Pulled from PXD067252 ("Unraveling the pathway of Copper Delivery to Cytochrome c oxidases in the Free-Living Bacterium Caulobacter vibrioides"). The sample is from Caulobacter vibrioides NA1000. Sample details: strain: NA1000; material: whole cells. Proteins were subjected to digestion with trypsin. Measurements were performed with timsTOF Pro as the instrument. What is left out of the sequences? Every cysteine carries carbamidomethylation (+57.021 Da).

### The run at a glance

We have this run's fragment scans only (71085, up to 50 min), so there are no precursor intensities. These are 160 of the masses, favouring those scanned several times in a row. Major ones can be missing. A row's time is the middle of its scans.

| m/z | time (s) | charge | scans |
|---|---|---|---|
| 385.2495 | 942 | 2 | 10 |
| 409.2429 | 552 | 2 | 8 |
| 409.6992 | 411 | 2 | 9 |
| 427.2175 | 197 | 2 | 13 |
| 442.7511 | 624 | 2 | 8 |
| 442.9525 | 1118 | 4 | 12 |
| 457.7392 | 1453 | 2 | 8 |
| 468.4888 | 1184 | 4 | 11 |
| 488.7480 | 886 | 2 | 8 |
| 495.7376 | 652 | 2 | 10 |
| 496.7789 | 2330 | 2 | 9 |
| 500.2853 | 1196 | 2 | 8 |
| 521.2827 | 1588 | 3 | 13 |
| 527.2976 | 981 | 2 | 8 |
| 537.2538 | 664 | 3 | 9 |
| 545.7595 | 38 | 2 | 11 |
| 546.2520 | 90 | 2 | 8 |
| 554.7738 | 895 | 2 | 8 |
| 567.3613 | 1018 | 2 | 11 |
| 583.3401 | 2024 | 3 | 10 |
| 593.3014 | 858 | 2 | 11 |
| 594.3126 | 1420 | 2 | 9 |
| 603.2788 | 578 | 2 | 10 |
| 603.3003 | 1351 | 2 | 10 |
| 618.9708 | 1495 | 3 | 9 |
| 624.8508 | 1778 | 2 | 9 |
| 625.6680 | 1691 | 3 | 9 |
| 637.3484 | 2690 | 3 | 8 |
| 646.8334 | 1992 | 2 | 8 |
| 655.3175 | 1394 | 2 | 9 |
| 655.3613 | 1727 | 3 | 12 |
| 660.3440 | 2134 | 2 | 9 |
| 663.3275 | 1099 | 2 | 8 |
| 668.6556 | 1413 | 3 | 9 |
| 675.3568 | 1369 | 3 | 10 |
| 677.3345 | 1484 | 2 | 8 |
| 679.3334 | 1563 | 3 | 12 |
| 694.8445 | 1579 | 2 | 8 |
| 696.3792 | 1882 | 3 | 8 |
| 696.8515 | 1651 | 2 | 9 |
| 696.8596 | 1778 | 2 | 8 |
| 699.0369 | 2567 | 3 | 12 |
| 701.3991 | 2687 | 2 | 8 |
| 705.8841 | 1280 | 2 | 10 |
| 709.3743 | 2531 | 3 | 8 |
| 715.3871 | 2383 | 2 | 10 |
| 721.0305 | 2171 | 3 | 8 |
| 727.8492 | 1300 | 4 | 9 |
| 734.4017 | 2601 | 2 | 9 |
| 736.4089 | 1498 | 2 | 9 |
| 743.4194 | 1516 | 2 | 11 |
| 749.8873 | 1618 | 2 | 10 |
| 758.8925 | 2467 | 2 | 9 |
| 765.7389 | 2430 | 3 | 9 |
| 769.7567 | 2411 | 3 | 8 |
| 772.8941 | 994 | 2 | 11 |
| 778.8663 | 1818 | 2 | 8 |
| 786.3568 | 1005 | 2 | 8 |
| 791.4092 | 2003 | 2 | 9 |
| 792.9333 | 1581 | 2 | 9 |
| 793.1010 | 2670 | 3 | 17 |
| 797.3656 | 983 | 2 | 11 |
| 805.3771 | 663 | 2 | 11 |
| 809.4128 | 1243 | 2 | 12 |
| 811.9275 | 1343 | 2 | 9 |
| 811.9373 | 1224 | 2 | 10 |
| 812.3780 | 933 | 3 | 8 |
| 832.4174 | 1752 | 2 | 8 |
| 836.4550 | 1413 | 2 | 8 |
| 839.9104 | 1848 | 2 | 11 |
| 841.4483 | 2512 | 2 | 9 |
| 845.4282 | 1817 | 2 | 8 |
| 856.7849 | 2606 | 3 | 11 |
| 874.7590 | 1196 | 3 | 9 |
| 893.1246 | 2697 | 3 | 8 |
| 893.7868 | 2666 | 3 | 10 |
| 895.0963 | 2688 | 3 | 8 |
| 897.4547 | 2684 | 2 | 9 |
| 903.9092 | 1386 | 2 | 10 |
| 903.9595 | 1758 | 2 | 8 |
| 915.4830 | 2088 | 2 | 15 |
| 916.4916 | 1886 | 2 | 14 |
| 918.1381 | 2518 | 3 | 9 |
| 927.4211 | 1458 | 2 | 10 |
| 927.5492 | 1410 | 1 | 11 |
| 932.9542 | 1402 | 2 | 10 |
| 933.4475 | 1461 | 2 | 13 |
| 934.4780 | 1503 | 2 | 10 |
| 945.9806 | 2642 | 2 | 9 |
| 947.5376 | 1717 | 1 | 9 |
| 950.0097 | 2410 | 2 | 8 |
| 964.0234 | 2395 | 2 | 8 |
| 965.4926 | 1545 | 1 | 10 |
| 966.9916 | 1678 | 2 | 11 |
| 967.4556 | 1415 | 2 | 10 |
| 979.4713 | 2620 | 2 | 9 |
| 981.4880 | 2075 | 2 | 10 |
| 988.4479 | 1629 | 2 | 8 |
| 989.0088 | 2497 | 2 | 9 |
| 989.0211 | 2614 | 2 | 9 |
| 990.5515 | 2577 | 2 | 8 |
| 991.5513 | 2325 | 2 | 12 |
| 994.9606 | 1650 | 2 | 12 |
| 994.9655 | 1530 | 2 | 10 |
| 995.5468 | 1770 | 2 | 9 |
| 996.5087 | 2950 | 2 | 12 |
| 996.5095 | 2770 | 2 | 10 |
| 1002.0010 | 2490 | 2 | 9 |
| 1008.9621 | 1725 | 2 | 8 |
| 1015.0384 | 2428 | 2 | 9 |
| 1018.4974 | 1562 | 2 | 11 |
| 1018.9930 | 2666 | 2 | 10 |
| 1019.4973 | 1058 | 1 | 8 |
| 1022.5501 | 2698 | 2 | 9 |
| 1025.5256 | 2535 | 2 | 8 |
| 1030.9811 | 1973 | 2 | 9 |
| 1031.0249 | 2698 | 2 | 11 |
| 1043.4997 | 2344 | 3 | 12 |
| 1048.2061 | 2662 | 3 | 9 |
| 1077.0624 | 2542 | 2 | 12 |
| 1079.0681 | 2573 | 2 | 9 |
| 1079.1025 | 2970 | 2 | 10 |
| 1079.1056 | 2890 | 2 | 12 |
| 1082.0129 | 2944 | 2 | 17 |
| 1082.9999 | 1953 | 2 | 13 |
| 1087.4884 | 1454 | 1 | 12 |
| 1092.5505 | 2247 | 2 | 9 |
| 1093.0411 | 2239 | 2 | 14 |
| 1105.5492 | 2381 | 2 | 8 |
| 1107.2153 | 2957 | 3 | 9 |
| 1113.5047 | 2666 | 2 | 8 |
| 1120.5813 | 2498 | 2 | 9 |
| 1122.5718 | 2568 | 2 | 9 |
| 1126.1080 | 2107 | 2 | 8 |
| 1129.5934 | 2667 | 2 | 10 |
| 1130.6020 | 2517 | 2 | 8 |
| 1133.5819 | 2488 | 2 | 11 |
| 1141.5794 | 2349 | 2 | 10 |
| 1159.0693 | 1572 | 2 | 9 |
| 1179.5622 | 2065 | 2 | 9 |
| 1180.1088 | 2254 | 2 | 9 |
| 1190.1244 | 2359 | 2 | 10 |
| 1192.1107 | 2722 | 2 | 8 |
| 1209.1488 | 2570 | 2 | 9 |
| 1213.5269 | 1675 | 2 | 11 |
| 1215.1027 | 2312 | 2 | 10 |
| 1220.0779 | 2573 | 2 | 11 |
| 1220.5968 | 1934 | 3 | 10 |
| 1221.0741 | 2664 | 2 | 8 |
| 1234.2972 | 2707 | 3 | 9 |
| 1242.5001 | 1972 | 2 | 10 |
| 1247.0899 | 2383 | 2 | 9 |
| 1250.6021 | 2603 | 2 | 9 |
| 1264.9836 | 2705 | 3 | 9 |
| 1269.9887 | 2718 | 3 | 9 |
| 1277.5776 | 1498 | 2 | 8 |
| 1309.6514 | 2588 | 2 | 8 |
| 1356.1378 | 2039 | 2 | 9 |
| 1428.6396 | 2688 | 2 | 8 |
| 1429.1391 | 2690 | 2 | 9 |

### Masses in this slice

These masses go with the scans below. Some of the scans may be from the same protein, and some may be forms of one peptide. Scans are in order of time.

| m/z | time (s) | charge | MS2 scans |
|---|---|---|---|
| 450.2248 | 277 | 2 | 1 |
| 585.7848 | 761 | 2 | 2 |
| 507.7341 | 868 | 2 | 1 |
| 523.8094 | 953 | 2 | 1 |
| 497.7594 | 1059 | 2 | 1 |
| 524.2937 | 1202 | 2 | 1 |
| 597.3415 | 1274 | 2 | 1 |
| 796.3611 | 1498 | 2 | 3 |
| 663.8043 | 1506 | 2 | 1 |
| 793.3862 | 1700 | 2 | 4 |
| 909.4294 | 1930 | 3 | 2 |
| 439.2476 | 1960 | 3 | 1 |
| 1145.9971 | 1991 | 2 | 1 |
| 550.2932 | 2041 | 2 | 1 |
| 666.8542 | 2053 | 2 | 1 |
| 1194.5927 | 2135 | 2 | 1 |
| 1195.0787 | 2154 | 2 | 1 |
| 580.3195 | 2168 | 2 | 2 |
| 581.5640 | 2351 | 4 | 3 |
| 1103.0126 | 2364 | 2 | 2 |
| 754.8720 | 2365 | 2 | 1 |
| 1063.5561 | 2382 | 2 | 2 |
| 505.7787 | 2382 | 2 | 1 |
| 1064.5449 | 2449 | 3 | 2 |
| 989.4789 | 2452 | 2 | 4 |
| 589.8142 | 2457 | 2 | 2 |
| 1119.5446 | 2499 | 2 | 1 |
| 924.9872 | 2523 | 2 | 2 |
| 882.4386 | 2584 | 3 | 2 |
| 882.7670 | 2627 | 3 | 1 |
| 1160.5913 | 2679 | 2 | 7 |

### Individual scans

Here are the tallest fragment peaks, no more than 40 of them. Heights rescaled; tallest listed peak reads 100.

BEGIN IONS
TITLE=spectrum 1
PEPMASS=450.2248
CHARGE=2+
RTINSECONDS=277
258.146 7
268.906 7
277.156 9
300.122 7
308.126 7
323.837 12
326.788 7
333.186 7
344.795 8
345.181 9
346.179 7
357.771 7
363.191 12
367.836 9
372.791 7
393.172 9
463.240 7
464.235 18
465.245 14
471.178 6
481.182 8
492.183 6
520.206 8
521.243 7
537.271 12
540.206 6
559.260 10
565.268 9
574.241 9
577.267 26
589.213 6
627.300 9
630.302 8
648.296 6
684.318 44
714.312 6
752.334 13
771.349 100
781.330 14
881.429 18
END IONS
Interpretation: KSGYTSEK
Assignment confidence: almost certain
Fragment ions: y2-H2O 258.146, internal SGY 308.126, y3-H2O 345.181, y3 363.191, y4 464.235, b5 537.271, y5 627.300, y6 684.318, y7 771.349

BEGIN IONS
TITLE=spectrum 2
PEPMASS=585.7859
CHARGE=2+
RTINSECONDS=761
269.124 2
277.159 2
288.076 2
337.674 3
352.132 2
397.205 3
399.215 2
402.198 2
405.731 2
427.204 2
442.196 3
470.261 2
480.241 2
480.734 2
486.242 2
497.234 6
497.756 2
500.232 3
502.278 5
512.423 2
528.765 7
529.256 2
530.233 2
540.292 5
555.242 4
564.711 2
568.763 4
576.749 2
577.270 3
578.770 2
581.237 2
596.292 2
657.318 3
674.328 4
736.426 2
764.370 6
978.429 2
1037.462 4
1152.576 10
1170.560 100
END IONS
Interpretation: NPGLDGDGNRR
Assignment confidence: about even
Also possible: NPGIDGDGNRR (about even)
Fragment ions, assuming the first: b3 269.124, y6++ 337.674, y9++ 480.241, b5 497.234, y4 502.278, y10++ 528.765, precursor-NH3++ 577.270, y6-NH3 657.318, y6 674.328, b10-H2O 978.429, precursor 1170.560

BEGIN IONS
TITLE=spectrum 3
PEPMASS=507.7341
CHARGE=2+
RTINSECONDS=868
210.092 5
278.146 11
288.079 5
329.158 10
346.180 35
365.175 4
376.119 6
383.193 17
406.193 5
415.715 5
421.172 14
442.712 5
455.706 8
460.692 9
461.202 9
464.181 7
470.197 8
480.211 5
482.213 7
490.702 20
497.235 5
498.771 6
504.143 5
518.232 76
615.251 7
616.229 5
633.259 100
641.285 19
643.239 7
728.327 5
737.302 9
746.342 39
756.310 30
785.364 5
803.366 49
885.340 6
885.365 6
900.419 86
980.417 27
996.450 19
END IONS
Interpretation: NPGLDGDGNR
Assignment confidence: about even
Also possible: NPGIDGDGNR (about even)
Fragment ions, assuming the first: y3-NH3 329.158, y3 346.180, internal PGLD 383.193, b5-NH3 480.211, b5 497.235, y5 518.232, y6-H2O 615.251, y6-NH3 616.229, y6 633.259, y7-H2O 728.327, y7 746.342, y8 803.366, y9 900.419

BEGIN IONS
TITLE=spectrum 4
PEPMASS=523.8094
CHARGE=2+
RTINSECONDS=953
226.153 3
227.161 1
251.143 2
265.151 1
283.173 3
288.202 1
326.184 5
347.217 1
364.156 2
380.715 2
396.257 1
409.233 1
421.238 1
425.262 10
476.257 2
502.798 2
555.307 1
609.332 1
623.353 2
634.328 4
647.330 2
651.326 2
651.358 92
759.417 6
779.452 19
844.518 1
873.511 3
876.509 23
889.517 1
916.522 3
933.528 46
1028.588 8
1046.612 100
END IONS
Interpretation: IGPKPEHIR
Assignment confidence: almost certain
Fragment ions: internal PK 226.153, y2 288.202, y5++ 326.184, b4 396.257, y3 425.262, y5-NH3 634.328, y5 651.358, b7 759.417, y6 779.452, y7 876.509, y8 933.528, precursor 1046.612

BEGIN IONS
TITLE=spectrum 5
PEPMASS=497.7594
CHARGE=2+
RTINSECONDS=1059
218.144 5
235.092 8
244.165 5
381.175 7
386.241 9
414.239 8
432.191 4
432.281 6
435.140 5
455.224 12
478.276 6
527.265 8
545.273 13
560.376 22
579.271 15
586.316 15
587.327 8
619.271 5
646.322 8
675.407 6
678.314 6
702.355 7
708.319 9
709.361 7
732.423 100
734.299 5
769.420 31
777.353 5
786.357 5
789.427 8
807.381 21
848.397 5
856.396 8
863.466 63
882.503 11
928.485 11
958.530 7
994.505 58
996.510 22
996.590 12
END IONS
Interpretation: MMGDKITAK
Assignment confidence: almost certain
Fragment ions: a2 235.092, internal MGDK 432.191, y4 432.281, b4 435.140, y5 560.376, y6 675.407, y7 732.423, b7 777.353, b8 848.397, y8 863.466, precursor 994.505

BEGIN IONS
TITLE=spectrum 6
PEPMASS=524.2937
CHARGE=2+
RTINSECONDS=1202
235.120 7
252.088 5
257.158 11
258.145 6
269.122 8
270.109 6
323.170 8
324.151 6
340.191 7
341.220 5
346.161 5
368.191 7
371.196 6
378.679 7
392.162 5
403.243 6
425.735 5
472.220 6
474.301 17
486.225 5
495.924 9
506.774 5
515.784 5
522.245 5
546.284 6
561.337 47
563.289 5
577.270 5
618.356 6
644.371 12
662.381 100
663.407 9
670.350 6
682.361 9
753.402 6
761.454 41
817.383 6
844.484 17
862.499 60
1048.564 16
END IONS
Interpretation: GQTVTSTVVR
Assignment confidence: almost certain
Fragment ions: y2-NH3 257.158, b3-H2O 269.122, b3-NH3 270.109, b4-H2O 368.191, y4 474.301, precursor-NH3++ 515.784, y5 561.337, y6-H2O 644.371, y6 662.381, y7 761.454, y8-H2O 844.484, y8 862.499

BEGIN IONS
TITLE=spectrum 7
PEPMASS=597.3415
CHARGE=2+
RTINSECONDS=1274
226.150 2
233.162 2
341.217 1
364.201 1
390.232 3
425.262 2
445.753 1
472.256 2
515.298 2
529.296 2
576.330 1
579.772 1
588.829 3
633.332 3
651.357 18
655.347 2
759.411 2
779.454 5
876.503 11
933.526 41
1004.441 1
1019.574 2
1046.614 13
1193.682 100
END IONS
Relative to scan 4, this peptide measures about 147.06 Da heavier. Shared peaks include that scan's y3, y5, y6, y7 and y8.
Interpretation: FIGPKPEHIR
Assignment confidence: almost certain
Fragment ions: a2 233.162, y6++ 390.232, y3 425.262, y9-NH3++ 515.298, precursor-NH3++ 588.829, y5 651.357, y6 779.454, y7 876.503, y8 933.526, b9 1019.574, y9 1046.614, precursor 1193.682

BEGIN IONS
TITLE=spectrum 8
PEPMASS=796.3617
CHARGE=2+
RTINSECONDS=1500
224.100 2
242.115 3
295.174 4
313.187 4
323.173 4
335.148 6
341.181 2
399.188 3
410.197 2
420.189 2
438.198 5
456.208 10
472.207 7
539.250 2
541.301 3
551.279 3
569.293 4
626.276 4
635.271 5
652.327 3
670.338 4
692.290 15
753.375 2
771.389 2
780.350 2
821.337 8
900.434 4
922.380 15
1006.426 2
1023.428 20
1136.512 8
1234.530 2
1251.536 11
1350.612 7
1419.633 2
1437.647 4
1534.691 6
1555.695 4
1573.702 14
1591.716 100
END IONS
Interpretation: GPSVDLTTEGYHCR
Assignment confidence: almost certain
Fragment ions: b3-H2O 224.100, b3 242.115, a4 313.187, b4-H2O 323.173, y2 335.148, b4 341.181, internal PSVD 399.188, b5-H2O 438.198, b5 456.208, y3 472.207, b6-H2O 551.279, b6 569.293, y10++ 626.276, y4 635.271, b7-H2O 652.327, b7 670.338, y5 692.290, b8-H2O 753.375, b8 771.389, y6 821.337, b9 900.434, y7 922.380, y8 1023.428, y9 1136.512, y10-NH3 1234.530, y10 1251.536, y11 1350.612, y12-H2O 1419.633, y12 1437.647, y13 1534.691, precursor 1591.716

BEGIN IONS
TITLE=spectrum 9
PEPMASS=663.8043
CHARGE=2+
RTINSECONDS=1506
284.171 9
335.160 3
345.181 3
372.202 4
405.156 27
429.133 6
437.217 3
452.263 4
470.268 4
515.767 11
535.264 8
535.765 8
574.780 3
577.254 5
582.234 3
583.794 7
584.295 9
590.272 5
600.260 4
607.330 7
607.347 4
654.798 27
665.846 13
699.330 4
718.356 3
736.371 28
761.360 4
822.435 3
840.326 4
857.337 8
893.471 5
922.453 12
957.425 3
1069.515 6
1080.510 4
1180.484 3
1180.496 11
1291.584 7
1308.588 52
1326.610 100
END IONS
Interpretation: CPFWEHVSHK
Assignment confidence: almost certain
Fragment ions: y2 284.171, b3 405.156, y4-H2O 452.263, y4 470.268, y8++ 535.264, y8++ isotope 535.765, y9-H2O++ 574.780, y9++ 583.794, y9++ isotope 584.295, y5 607.330, precursor-H2O++ 654.798, y6-H2O 718.356, y6 736.371, b6 857.337, y7 922.453, y8 1069.515, b9 1180.496

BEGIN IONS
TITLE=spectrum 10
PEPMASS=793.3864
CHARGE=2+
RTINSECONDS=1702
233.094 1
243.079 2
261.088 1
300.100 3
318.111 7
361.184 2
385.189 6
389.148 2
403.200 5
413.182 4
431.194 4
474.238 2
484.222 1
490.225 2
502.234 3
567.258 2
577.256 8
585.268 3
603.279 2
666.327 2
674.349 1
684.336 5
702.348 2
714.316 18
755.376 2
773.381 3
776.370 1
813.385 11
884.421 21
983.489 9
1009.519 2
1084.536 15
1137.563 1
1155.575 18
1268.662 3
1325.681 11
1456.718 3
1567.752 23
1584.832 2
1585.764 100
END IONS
Interpretation: EMGIATVAVHSEADR
Assignment confidence: almost certain
Fragment ions: a2 233.094, b2-H2O 243.079, b2 261.088, b3-H2O 300.100, b3 318.111, y3 361.184, a4 403.200, b4-H2O 413.182, b4 431.194, a5 474.238, b5-H2O 484.222, y4 490.225, b5 502.234, y5 577.256, b6-H2O 585.268, b6 603.279, a7 674.349, b7-H2O 684.336, b7 702.348, y6 714.316, b8-H2O 755.376, b8 773.381, y7 813.385, y8 884.421, y9 983.489, b10 1009.519, y10 1084.536, y11-H2O 1137.563, y11 1155.575, y12 1268.662, y13 1325.681, y14 1456.718, precursor 1585.764

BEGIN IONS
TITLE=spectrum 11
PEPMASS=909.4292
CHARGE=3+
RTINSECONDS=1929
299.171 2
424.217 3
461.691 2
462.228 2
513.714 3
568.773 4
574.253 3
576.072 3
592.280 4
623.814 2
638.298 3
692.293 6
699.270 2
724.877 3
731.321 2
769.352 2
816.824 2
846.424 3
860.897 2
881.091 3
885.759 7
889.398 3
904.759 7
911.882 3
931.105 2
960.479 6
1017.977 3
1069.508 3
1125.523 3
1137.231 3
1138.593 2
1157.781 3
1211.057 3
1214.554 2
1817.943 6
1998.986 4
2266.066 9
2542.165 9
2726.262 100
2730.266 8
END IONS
Interpretation: ALNYETDTVKGPSVDLTTEGYHCR
Assignment confidence: highly likely
Fragment ions: b3 299.171, y7++ 461.691, b4 462.228, b5-NH3 574.253, y5 692.293, y17++ 960.479, b19++ 1017.977, y21++ 1214.554, y22 2542.165, precursor 2726.262

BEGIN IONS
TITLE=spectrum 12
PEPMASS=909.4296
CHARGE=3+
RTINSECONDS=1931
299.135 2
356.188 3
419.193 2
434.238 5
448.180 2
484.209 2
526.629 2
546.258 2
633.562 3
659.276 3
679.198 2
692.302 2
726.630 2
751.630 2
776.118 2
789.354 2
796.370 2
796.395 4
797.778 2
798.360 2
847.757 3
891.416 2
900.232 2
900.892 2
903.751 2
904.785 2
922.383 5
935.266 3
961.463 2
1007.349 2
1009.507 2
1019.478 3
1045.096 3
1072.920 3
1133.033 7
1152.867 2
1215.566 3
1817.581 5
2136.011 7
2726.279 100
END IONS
Interpretation: ALNYETDTVKGPSVDLTTEGYHCR
Assignment confidence: about even
Fragment ions: y5 692.302, b7-H2O 789.354, y14++ 796.370, precursor-NH3+++ 903.751, y7 922.383, b19-NH3++ 1009.507, y20++ 1133.033, y19 2136.011, precursor 2726.279

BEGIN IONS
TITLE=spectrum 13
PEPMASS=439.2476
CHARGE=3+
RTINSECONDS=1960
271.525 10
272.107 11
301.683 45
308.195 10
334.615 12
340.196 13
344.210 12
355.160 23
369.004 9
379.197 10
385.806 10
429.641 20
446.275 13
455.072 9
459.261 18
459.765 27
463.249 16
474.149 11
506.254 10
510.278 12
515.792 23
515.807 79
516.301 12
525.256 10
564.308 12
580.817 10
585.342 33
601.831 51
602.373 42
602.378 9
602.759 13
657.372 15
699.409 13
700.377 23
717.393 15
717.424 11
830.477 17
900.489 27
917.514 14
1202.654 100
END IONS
Interpretation: IGDLSLDASLRR
Assignment confidence: almost certain
Fragment ions: y8++ 459.261, y9++ 515.807, y10-H2O++ 564.308, y5-NH3 585.342, y11++ 601.831, y5 602.373, y6-NH3 700.377, y6 717.393, y7 830.477, y8-NH3 900.489, y8 917.514, y11 1202.654

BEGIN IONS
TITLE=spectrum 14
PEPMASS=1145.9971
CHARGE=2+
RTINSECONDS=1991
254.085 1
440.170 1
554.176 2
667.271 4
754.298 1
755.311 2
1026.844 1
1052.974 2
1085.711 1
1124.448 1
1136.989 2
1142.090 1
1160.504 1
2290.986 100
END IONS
Interpretation: ADHDDLSPDSAPPWDEAPAER
Assignment confidence: highly likely
Fragment ions: b5 554.176, b6 667.271, b7 754.298, y19++ 1052.974, b11 1124.448, precursor-H2O++ 1136.989, precursor 2290.986

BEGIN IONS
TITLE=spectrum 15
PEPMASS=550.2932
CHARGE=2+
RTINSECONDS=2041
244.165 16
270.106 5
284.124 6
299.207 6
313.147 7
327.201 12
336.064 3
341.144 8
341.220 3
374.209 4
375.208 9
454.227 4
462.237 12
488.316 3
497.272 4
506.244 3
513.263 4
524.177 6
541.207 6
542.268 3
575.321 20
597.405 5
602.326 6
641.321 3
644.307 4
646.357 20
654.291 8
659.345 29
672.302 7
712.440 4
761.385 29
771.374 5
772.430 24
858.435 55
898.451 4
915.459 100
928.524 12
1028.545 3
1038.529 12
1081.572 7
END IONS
Interpretation: ALGPDALSMPK
Assignment confidence: almost certain
Fragment ions: y2 244.165, internal GPD 270.106, internal PDA 284.124, internal GPDA 341.144, y3 375.208, b5 454.227, y4 462.237, y5 575.321, y6 646.357, y7 761.385, y8 858.435, y9 915.459, y10 1028.545

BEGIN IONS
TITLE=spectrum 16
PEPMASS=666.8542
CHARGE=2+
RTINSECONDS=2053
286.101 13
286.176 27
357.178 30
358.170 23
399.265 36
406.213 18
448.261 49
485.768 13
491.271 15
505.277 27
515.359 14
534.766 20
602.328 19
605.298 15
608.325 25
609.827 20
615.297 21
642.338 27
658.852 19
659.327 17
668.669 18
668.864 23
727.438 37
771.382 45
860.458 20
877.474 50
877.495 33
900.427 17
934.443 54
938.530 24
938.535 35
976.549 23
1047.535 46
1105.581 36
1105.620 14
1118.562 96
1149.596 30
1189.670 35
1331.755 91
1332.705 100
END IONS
Interpretation: TIALYEHVMAGK
Assignment confidence: almost certain
Fragment ions: b3 286.176, b4 399.265, y4 406.213, y5 505.277, y6 642.338, y7 771.382, y8 934.443, y9 1047.535, y10 1118.562, precursor 1332.705

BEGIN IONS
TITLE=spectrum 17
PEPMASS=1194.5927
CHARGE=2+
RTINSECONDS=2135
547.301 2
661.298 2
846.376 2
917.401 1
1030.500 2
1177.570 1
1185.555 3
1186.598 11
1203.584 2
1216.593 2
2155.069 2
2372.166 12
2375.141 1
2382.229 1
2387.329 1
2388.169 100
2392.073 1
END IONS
Interpretation: YANGPSAGQAITAPGSLNGNGLAMR
Assignment confidence: highly likely
Fragment ions: y5 547.301, b7 661.298, b9 846.376, b10 917.401, b11 1030.500, b13-NH3 1185.555, y12 1186.598, precursor 2388.169

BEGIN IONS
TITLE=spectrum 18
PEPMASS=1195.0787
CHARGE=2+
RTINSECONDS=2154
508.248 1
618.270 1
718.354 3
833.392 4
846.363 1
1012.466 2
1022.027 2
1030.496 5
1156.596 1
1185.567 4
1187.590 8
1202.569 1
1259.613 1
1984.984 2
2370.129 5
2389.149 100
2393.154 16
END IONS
Against scan 17, the neutral mass is about 0.97 Da heavier. Recurring here: scan 17's b9 and b11. Shifted by that mass: scan 17's y12 to 1187.590.
Interpretation: YANGPSAGQAITAPGSLN[Deamidated]GNGLAMR
Assignment confidence: about even
Also possible: YANGPSAGQAITAPGSLNGN[Deamidated]GLAMR (less likely)
Fragment ions, assuming the first: y7 718.354, y8 833.392, b9 846.363, b11-H2O 1012.466, b11 1030.496, b13-NH3 1185.567, y12 1187.590, b13 1202.569, precursor 2389.149

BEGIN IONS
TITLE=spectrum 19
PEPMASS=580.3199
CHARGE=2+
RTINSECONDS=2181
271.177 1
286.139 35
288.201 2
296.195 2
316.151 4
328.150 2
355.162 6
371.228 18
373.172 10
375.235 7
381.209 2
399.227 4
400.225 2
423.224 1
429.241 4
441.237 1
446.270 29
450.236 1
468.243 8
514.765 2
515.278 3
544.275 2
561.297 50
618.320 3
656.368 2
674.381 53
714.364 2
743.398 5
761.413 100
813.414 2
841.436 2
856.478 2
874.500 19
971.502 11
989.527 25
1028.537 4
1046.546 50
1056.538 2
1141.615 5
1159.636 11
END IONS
Compared with scan 13, this peptide measures about 156.10 Da lighter. Shifted by that mass, divided by the ion's charge: that scan's y5 to 446.270 (y4 here), y6 to 561.297 (y5 here), y7 to 674.381 (y6 here), y8 to 761.413 (y7 here), y8++ to 381.209 (y7++ here).
Interpretation: IGDLSLDASLR
Assignment confidence: almost certain
Fragment ions: y2-NH3 271.177, b3 286.139, y2 288.201, internal DLS 316.151, internal GDLS 373.172, y3 375.235, y7++ 381.209, y4-NH3 429.241, y4 446.270, b5-H2O 468.243, y5-NH3 544.275, y5 561.297, y6-H2O 656.368, y6 674.381, b7 714.364, y7-H2O 743.398, y7 761.413, y8-H2O 856.478, y8 874.500, y9 989.527, y10-H2O 1028.537, y10 1046.546

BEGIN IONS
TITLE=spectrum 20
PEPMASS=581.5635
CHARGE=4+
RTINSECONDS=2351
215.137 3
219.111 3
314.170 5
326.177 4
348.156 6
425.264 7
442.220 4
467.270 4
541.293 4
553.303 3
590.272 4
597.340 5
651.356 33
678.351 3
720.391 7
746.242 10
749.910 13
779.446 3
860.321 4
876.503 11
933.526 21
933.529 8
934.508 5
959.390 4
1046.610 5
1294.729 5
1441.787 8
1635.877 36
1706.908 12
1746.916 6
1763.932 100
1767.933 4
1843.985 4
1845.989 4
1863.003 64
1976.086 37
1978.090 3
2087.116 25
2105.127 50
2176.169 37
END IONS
Compared with scan 7, the neutral mass is about 1129.56 Da heavier. Recurring here: that scan's y3, y5, y6, y7, y8 and y9.
Interpretation: FAEIVGAHGFTFIGPKPEHIR
Assignment confidence: almost certain
Fragment ions: b2 219.111, internal AEI 314.170, b3 348.156, y3 425.264, y8++ 467.270, y10++ 597.340, y5 651.356, y13++ 749.910, y6 779.446, y7 876.503, y8 933.526, y9 1046.610, y11 1294.729, y12 1441.787, y14 1635.877, y15 1706.908, y16-NH3 1746.916, y16 1763.932, y17-NH3 1845.989, y17 1863.003, y18 1976.086, y19-H2O 2087.116, y19 2105.127, y20 2176.169

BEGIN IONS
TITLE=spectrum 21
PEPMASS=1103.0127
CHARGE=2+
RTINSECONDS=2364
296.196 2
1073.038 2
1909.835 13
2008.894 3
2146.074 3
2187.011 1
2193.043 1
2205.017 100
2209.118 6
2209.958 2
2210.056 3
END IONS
Interpretation: PVVPGSDGGVSTEEEAFEAAEK
Assignment confidence: about even
Fragment ions: b3 296.196, y19 1909.835, y20 2008.894, precursor 2205.017

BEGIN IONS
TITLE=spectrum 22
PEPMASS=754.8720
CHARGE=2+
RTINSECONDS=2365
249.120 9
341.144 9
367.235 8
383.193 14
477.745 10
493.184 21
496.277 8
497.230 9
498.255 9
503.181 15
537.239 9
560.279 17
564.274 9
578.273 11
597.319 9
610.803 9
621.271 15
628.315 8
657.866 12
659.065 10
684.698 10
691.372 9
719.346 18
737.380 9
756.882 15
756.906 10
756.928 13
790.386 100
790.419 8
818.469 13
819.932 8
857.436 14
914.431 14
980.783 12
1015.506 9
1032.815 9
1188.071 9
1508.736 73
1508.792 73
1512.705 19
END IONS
Interpretation: TFEDLIGQEAMVR
Assignment confidence: highly likely
Fragment ions: b2 249.120, b4 493.184, y7 790.386, precursor 1508.736

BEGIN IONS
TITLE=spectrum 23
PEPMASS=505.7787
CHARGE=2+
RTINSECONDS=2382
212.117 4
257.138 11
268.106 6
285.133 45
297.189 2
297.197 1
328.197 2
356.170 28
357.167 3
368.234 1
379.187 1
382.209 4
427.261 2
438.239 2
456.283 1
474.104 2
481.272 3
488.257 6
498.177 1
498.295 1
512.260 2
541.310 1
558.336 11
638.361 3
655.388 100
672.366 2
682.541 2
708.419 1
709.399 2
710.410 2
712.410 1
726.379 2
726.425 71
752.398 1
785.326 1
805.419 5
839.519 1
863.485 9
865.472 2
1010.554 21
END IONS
Interpretation: FHAPGGLGVR
Assignment confidence: highly likely
Fragment ions: a2 257.138, b2 285.133, y7++ 328.197, b3 356.170, internal PGGLG 382.209, y4-NH3 427.261, y6-NH3 541.310, y6 558.336, y7-NH3 638.361, y7 655.388, y8-NH3 709.399, y8 726.425, y9 863.485, precursor 1010.554

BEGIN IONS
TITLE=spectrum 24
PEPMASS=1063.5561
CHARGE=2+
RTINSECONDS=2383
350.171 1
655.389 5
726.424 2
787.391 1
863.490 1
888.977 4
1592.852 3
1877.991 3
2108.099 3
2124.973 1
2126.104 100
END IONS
Against scan 23, the neutral mass is about 1115.55 Da heavier. Shared peaks include scan 23's y7, y8 and y9.
Interpretation: TFTPSPGVITDFHAPGGLGVR
Assignment confidence: highly likely
Fragment ions: b3 350.171, y7 655.389, y8 726.424, b8 787.391, y9 863.490, y18++ 888.977, y16 1592.852, y19 1877.991, precursor 2126.104

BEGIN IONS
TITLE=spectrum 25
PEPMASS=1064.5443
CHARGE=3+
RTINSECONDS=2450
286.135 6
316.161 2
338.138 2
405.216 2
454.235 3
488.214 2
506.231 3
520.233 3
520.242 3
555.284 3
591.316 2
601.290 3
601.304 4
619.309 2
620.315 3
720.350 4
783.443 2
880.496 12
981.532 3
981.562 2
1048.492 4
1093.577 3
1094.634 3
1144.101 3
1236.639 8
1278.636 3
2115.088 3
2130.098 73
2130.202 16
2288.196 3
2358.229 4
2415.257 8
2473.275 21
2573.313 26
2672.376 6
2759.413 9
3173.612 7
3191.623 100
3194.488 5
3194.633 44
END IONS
Interpretation: IGDFSVTGGATYTDAVIDKDALTPAVVGNAPR
Assignment confidence: highly likely
Fragment ions: b3 286.135, b5 520.242, a6 591.316, b6-H2O 601.304, b6 619.309, b7 720.350, y8 783.443, y9 880.496, y10 981.562, y21++ 1093.577, y11 1094.634, y22++ 1144.101, y25++ 1236.639, y26-NH3++ 1278.636, y23 2358.229, y24 2415.257, y26 2573.313, y27 2672.376, y28 2759.413, precursor 3191.623

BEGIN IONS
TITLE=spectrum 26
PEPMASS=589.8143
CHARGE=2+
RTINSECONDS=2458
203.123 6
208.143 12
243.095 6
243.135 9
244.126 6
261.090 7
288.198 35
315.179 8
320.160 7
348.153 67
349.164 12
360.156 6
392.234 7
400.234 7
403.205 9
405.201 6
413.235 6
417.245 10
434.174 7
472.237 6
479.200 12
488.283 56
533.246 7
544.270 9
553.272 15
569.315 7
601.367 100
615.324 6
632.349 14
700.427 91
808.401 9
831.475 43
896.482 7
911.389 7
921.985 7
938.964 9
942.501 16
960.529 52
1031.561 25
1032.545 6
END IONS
Interpretation: FAEMVLAELR
Assignment confidence: almost certain
Fragment ions: internal EL 243.135, internal EM 261.090, y2 288.198, a3 320.160, b3 348.153, internal EMV 360.156, y3 417.245, b4 479.200, y4 488.283, y5 601.367, y6 700.427, y7 831.475, y8-H2O 942.501, y8 960.529, y9 1031.561

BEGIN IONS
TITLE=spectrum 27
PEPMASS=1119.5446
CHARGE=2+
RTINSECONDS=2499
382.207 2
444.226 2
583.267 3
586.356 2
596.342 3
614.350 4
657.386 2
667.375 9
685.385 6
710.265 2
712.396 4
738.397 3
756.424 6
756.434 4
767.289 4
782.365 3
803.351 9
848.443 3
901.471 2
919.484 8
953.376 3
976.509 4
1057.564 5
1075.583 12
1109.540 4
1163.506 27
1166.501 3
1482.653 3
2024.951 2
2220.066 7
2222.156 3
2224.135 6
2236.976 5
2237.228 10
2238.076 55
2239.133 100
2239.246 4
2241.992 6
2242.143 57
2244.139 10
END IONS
Interpretation: LTQTGLAAYGVPLWGNCCTR
Assignment confidence: highly likely
Fragment ions: a6 586.356, b6-H2O 596.342, b6 614.350, b7-H2O 667.375, b7 685.385, y5 710.265, b8 756.424, y6 767.289, b9-H2O 901.471, b9 919.484, y7 953.376, b10 976.509, b11-H2O 1057.564, b11 1075.583, y9 1163.506, y12 1482.653, precursor 2238.076

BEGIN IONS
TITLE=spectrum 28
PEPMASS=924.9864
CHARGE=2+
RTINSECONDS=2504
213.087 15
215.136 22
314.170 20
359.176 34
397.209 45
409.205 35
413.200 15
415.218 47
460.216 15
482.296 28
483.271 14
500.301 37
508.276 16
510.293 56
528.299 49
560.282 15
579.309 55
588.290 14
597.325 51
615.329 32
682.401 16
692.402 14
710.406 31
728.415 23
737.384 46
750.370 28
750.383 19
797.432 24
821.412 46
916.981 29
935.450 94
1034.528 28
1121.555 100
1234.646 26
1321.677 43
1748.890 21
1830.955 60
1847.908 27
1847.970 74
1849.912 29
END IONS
Interpretation: LAETLSLSVNANNLFDK
Assignment confidence: almost certain
Fragment ions: b3 314.170, b4-H2O 397.209, y3 409.205, b4 415.218, b5-H2O 510.293, b5 528.299, b6-H2O 597.325, b6 615.329, b7-H2O 710.406, b7 728.415, y6 750.383, b8-H2O 797.432, y7 821.412, y8 935.450, y9 1034.528, y10 1121.555, y11 1234.646, y12 1321.677

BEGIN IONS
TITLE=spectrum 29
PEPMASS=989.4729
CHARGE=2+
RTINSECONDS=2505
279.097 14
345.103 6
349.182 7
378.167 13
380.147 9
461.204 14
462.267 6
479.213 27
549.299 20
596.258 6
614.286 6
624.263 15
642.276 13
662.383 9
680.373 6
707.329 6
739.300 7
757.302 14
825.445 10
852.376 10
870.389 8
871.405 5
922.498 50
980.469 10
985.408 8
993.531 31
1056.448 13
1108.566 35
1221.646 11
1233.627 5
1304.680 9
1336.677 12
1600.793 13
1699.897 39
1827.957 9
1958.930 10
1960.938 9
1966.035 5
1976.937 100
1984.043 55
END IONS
Interpretation: YDVTYDIDAPYLSLSSR
Assignment confidence: almost certain
Fragment ions: b2 279.097, y3 349.182, b3 378.167, internal TYD 380.147, b4-H2O 461.204, y4 462.267, b4 479.213, y5 549.299, a5 614.286, b5-H2O 624.263, b5 642.276, y6 662.383, b6-H2O 739.300, b6 757.302, y7 825.445, b7-H2O 852.376, b7 870.389, y8 922.498, precursor-H2O++ 980.469, b8 985.408, y9 993.531, b9 1056.448, y10 1108.566, y11 1221.646, y12 1336.677, y14 1600.793

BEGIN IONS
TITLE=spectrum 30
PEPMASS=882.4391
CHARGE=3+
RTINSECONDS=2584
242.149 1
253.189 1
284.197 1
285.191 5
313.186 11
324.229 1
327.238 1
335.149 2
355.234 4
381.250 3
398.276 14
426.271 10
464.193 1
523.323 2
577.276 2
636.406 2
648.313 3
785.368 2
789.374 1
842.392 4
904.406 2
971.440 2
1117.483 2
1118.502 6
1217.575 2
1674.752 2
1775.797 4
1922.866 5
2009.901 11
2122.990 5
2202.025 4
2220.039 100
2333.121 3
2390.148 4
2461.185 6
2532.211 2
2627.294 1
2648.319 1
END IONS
Interpretation: IAAGLPLSFTQDDVVFEGHAIECR
Assignment confidence: almost certain
Fragment ions: internal AGL 242.149, a4 285.191, b4 313.186, internal LPL 324.229, y2 335.149, internal GLPL 381.250, a5 398.276, b5 426.271, y3 464.193, b6 523.323, y4 577.276, b7 636.406, y5 648.313, y6 785.368, y7 842.392, y8 971.440, y9 1118.502, y10 1217.575, y14 1674.752, y15 1775.797, y16 1922.866, y17 2009.901, y18 2122.990, y19-H2O 2202.025, y19 2220.039, y20 2333.121, y21 2390.148, y22 2461.185, y23 2532.211

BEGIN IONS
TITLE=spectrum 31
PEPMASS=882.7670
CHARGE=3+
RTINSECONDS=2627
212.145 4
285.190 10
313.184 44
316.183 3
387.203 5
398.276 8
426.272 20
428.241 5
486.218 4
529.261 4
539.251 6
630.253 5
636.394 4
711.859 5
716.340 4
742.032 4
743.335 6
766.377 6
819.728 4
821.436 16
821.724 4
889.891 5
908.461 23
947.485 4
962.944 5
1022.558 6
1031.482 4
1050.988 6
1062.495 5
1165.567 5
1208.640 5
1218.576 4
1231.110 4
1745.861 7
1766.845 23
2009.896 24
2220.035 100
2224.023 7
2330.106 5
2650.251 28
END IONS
Interpretation: IAAGLPLSFTQDDVVFEGHAIECR as its M+1 isotope
Assignment confidence: less likely
Also possible: IAAGLPLSFTQ[Deamidated]DDVVFEGHAIECR (less likely)
Fragment ions, assuming the first: a4 285.190, b4 313.184, a5 398.276, b5 426.272, y8++ 486.218, y12++ 716.340, y22++ 1231.110, y17 2009.896, y19 2220.035

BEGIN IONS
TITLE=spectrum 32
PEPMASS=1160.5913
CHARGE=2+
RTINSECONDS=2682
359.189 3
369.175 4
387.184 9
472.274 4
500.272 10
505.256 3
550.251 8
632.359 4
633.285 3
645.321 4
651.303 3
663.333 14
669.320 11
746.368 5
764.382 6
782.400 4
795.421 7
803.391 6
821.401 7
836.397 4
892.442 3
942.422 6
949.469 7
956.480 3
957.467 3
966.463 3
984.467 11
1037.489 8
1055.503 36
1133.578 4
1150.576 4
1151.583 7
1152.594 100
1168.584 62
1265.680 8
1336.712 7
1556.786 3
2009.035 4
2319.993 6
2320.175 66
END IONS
Interpretation: LDSAIYTGYAIPPYYDSLIGK
Assignment confidence: almost certain
Fragment ions: a4 359.189, b4-H2O 369.175, b4 387.184, a5 472.274, b5 500.272, y6 632.359, b6-H2O 645.321, b6 663.333, b7-H2O 746.368, b7 764.382, y7 795.421, b8-H2O 803.391, b8 821.401, b9-H2O 966.463, b9 984.467, b10-H2O 1037.489, b10 1055.503, b11-H2O 1150.576, precursor-H2O++ 1151.583, y10 1152.594, b11 1168.584, y11 1265.680, y12 1336.712, y14 1556.786, precursor 2320.175

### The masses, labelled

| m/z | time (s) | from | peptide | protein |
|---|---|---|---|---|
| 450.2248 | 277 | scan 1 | KSGYTSEK | TonB-dependent receptor SucA (A0A0H3C7C3) |
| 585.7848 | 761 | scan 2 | NPGLDGDGNRR (I or L uncertain) | TonB-dependent receptor SucA (A0A0H3C7C3) |
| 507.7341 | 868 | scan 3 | NPGLDGDGNR (I or L uncertain) | TonB-dependent receptor SucA (A0A0H3C7C3) |
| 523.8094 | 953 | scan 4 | IGPKPEHIR | Biotin carboxylase (A0A0H3CAS3) |
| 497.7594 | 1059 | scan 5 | MMGDKITAK | Biotin carboxylase (A0A0H3CAS3) |
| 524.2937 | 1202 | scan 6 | GQTVTSTVVR | dnaX |
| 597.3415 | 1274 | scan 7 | FIGPKPEHIR | Biotin carboxylase (A0A0H3CAS3) |
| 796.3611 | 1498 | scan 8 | GPSVDLTTEGYHCR | dnaX |
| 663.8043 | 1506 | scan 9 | CPFWEHVSHK | Arginine N-succinyltransferase, beta chain (A0A0H3CA03) |
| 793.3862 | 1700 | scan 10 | EMGIATVAVHSEADR | Biotin carboxylase (A0A0H3CAS3) |
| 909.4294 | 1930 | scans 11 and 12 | ALNYETDTVKGPSVDLTTEGYHCR | dnaX |
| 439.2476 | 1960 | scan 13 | IGDLSLDASLRR | TonB-dependent receptor SucA (A0A0H3C7C3) |
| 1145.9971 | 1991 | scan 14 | ADHDDLSPDSAPPWDEAPAER | dnaX |
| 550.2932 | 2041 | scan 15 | ALGPDALSMPK | dnaX |
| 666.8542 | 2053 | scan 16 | TIALYEHVMAGK | dnaX |
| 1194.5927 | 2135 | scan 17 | YANGPSAGQAITAPGSLNGNGLAMR | TonB-dependent receptor SucA (A0A0H3C7C3) |
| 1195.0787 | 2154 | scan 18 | YANGPSAGQAITAPGSLN[Deamidated]GNGLAMR (uncertain) | TonB-dependent receptor SucA (A0A0H3C7C3), if the peptide is right |
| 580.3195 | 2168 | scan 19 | IGDLSLDASLR | TonB-dependent receptor SucA (A0A0H3C7C3) |
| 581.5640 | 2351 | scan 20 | FAEIVGAHGFTFIGPKPEHIR | Biotin carboxylase (A0A0H3CAS3) |
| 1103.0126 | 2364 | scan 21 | PVVPGSDGGVSTEEEAFEAAEK (uncertain) | Biotin carboxylase (A0A0H3CAS3), if the peptide is right |
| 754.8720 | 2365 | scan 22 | TFEDLIGQEAMVR | dnaX |
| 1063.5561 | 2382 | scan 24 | TFTPSPGVITDFHAPGGLGVR | Biotin carboxylase (A0A0H3CAS3) |
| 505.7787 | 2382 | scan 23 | FHAPGGLGVR | Biotin carboxylase (A0A0H3CAS3) |
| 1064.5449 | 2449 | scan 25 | IGDFSVTGGATYTDAVIDKDALTPAVVGNAPR | TonB-dependent receptor SucA (A0A0H3C7C3) |
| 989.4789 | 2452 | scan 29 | YDVTYDIDAPYLSLSSR | TonB-dependent receptor SucA (A0A0H3C7C3) |
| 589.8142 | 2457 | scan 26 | FAEMVLAELR | Arginine N-succinyltransferase, beta chain (A0A0H3CA03) |
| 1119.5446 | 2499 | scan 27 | LTQTGLAAYGVPLWGNCCTR | TonB-dependent receptor SucA (A0A0H3C7C3) |
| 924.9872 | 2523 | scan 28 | LAETLSLSVNANNLFDK | TonB-dependent receptor SucA (A0A0H3C7C3) |
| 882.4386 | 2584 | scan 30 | IAAGLPLSFTQDDVVFEGHAIECR | Biotin carboxylase (A0A0H3CAS3) |
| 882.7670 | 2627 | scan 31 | IAAGLPLSFTQDDVVFEGHAIECR as its M+1 isotope (only a guess) | Biotin carboxylase (A0A0H3CAS3), if the peptide is right |
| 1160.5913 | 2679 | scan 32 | LDSAIYTGYAIPPYYDSLIGK | Biotin carboxylase (A0A0H3CAS3) |

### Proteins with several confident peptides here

- Scans 1, 2, 3, 13, 17, 19, 25, 27, 28 and 29: 10 peptides of TonB-dependent receptor SucA (CCNA_01194, A0A0H3C7C3). These scans cover residues 221-228, 296-306, 374-398, 473-492, 494-522, 678-709 and 764-780 of its 817 residues. Scan 18 may belong here too.
- Scans 4, 5, 7, 10, 20, 23, 24, 30 and 32: 9 peptides of Biotin carboxylase (CCNA_01961, A0A0H3CAS3). These scans cover residues 23-37, 91-120, 314-337 and 345-386 of its 448 residues. Scans 21 and 31 may belong here too.
- Scans 6, 8, 11, 14, 15, 16 and 22: 7 peptides of DNA polymerase III subunit gamma/tau (dnaX, A0A0H3C6E2). These scans cover residues 2-22, 67-79, 114-137, 288-297, 308-319 and 356-366 of its 608 residues. Scan 12 may belong here too.
- Scans 9 and 26: 2 peptides of Arginine N-succinyltransferase, beta chain (CCNA_01678, A0A0H3CA03). These scans cover residues 155-164 and 173-182 of its 334 residues.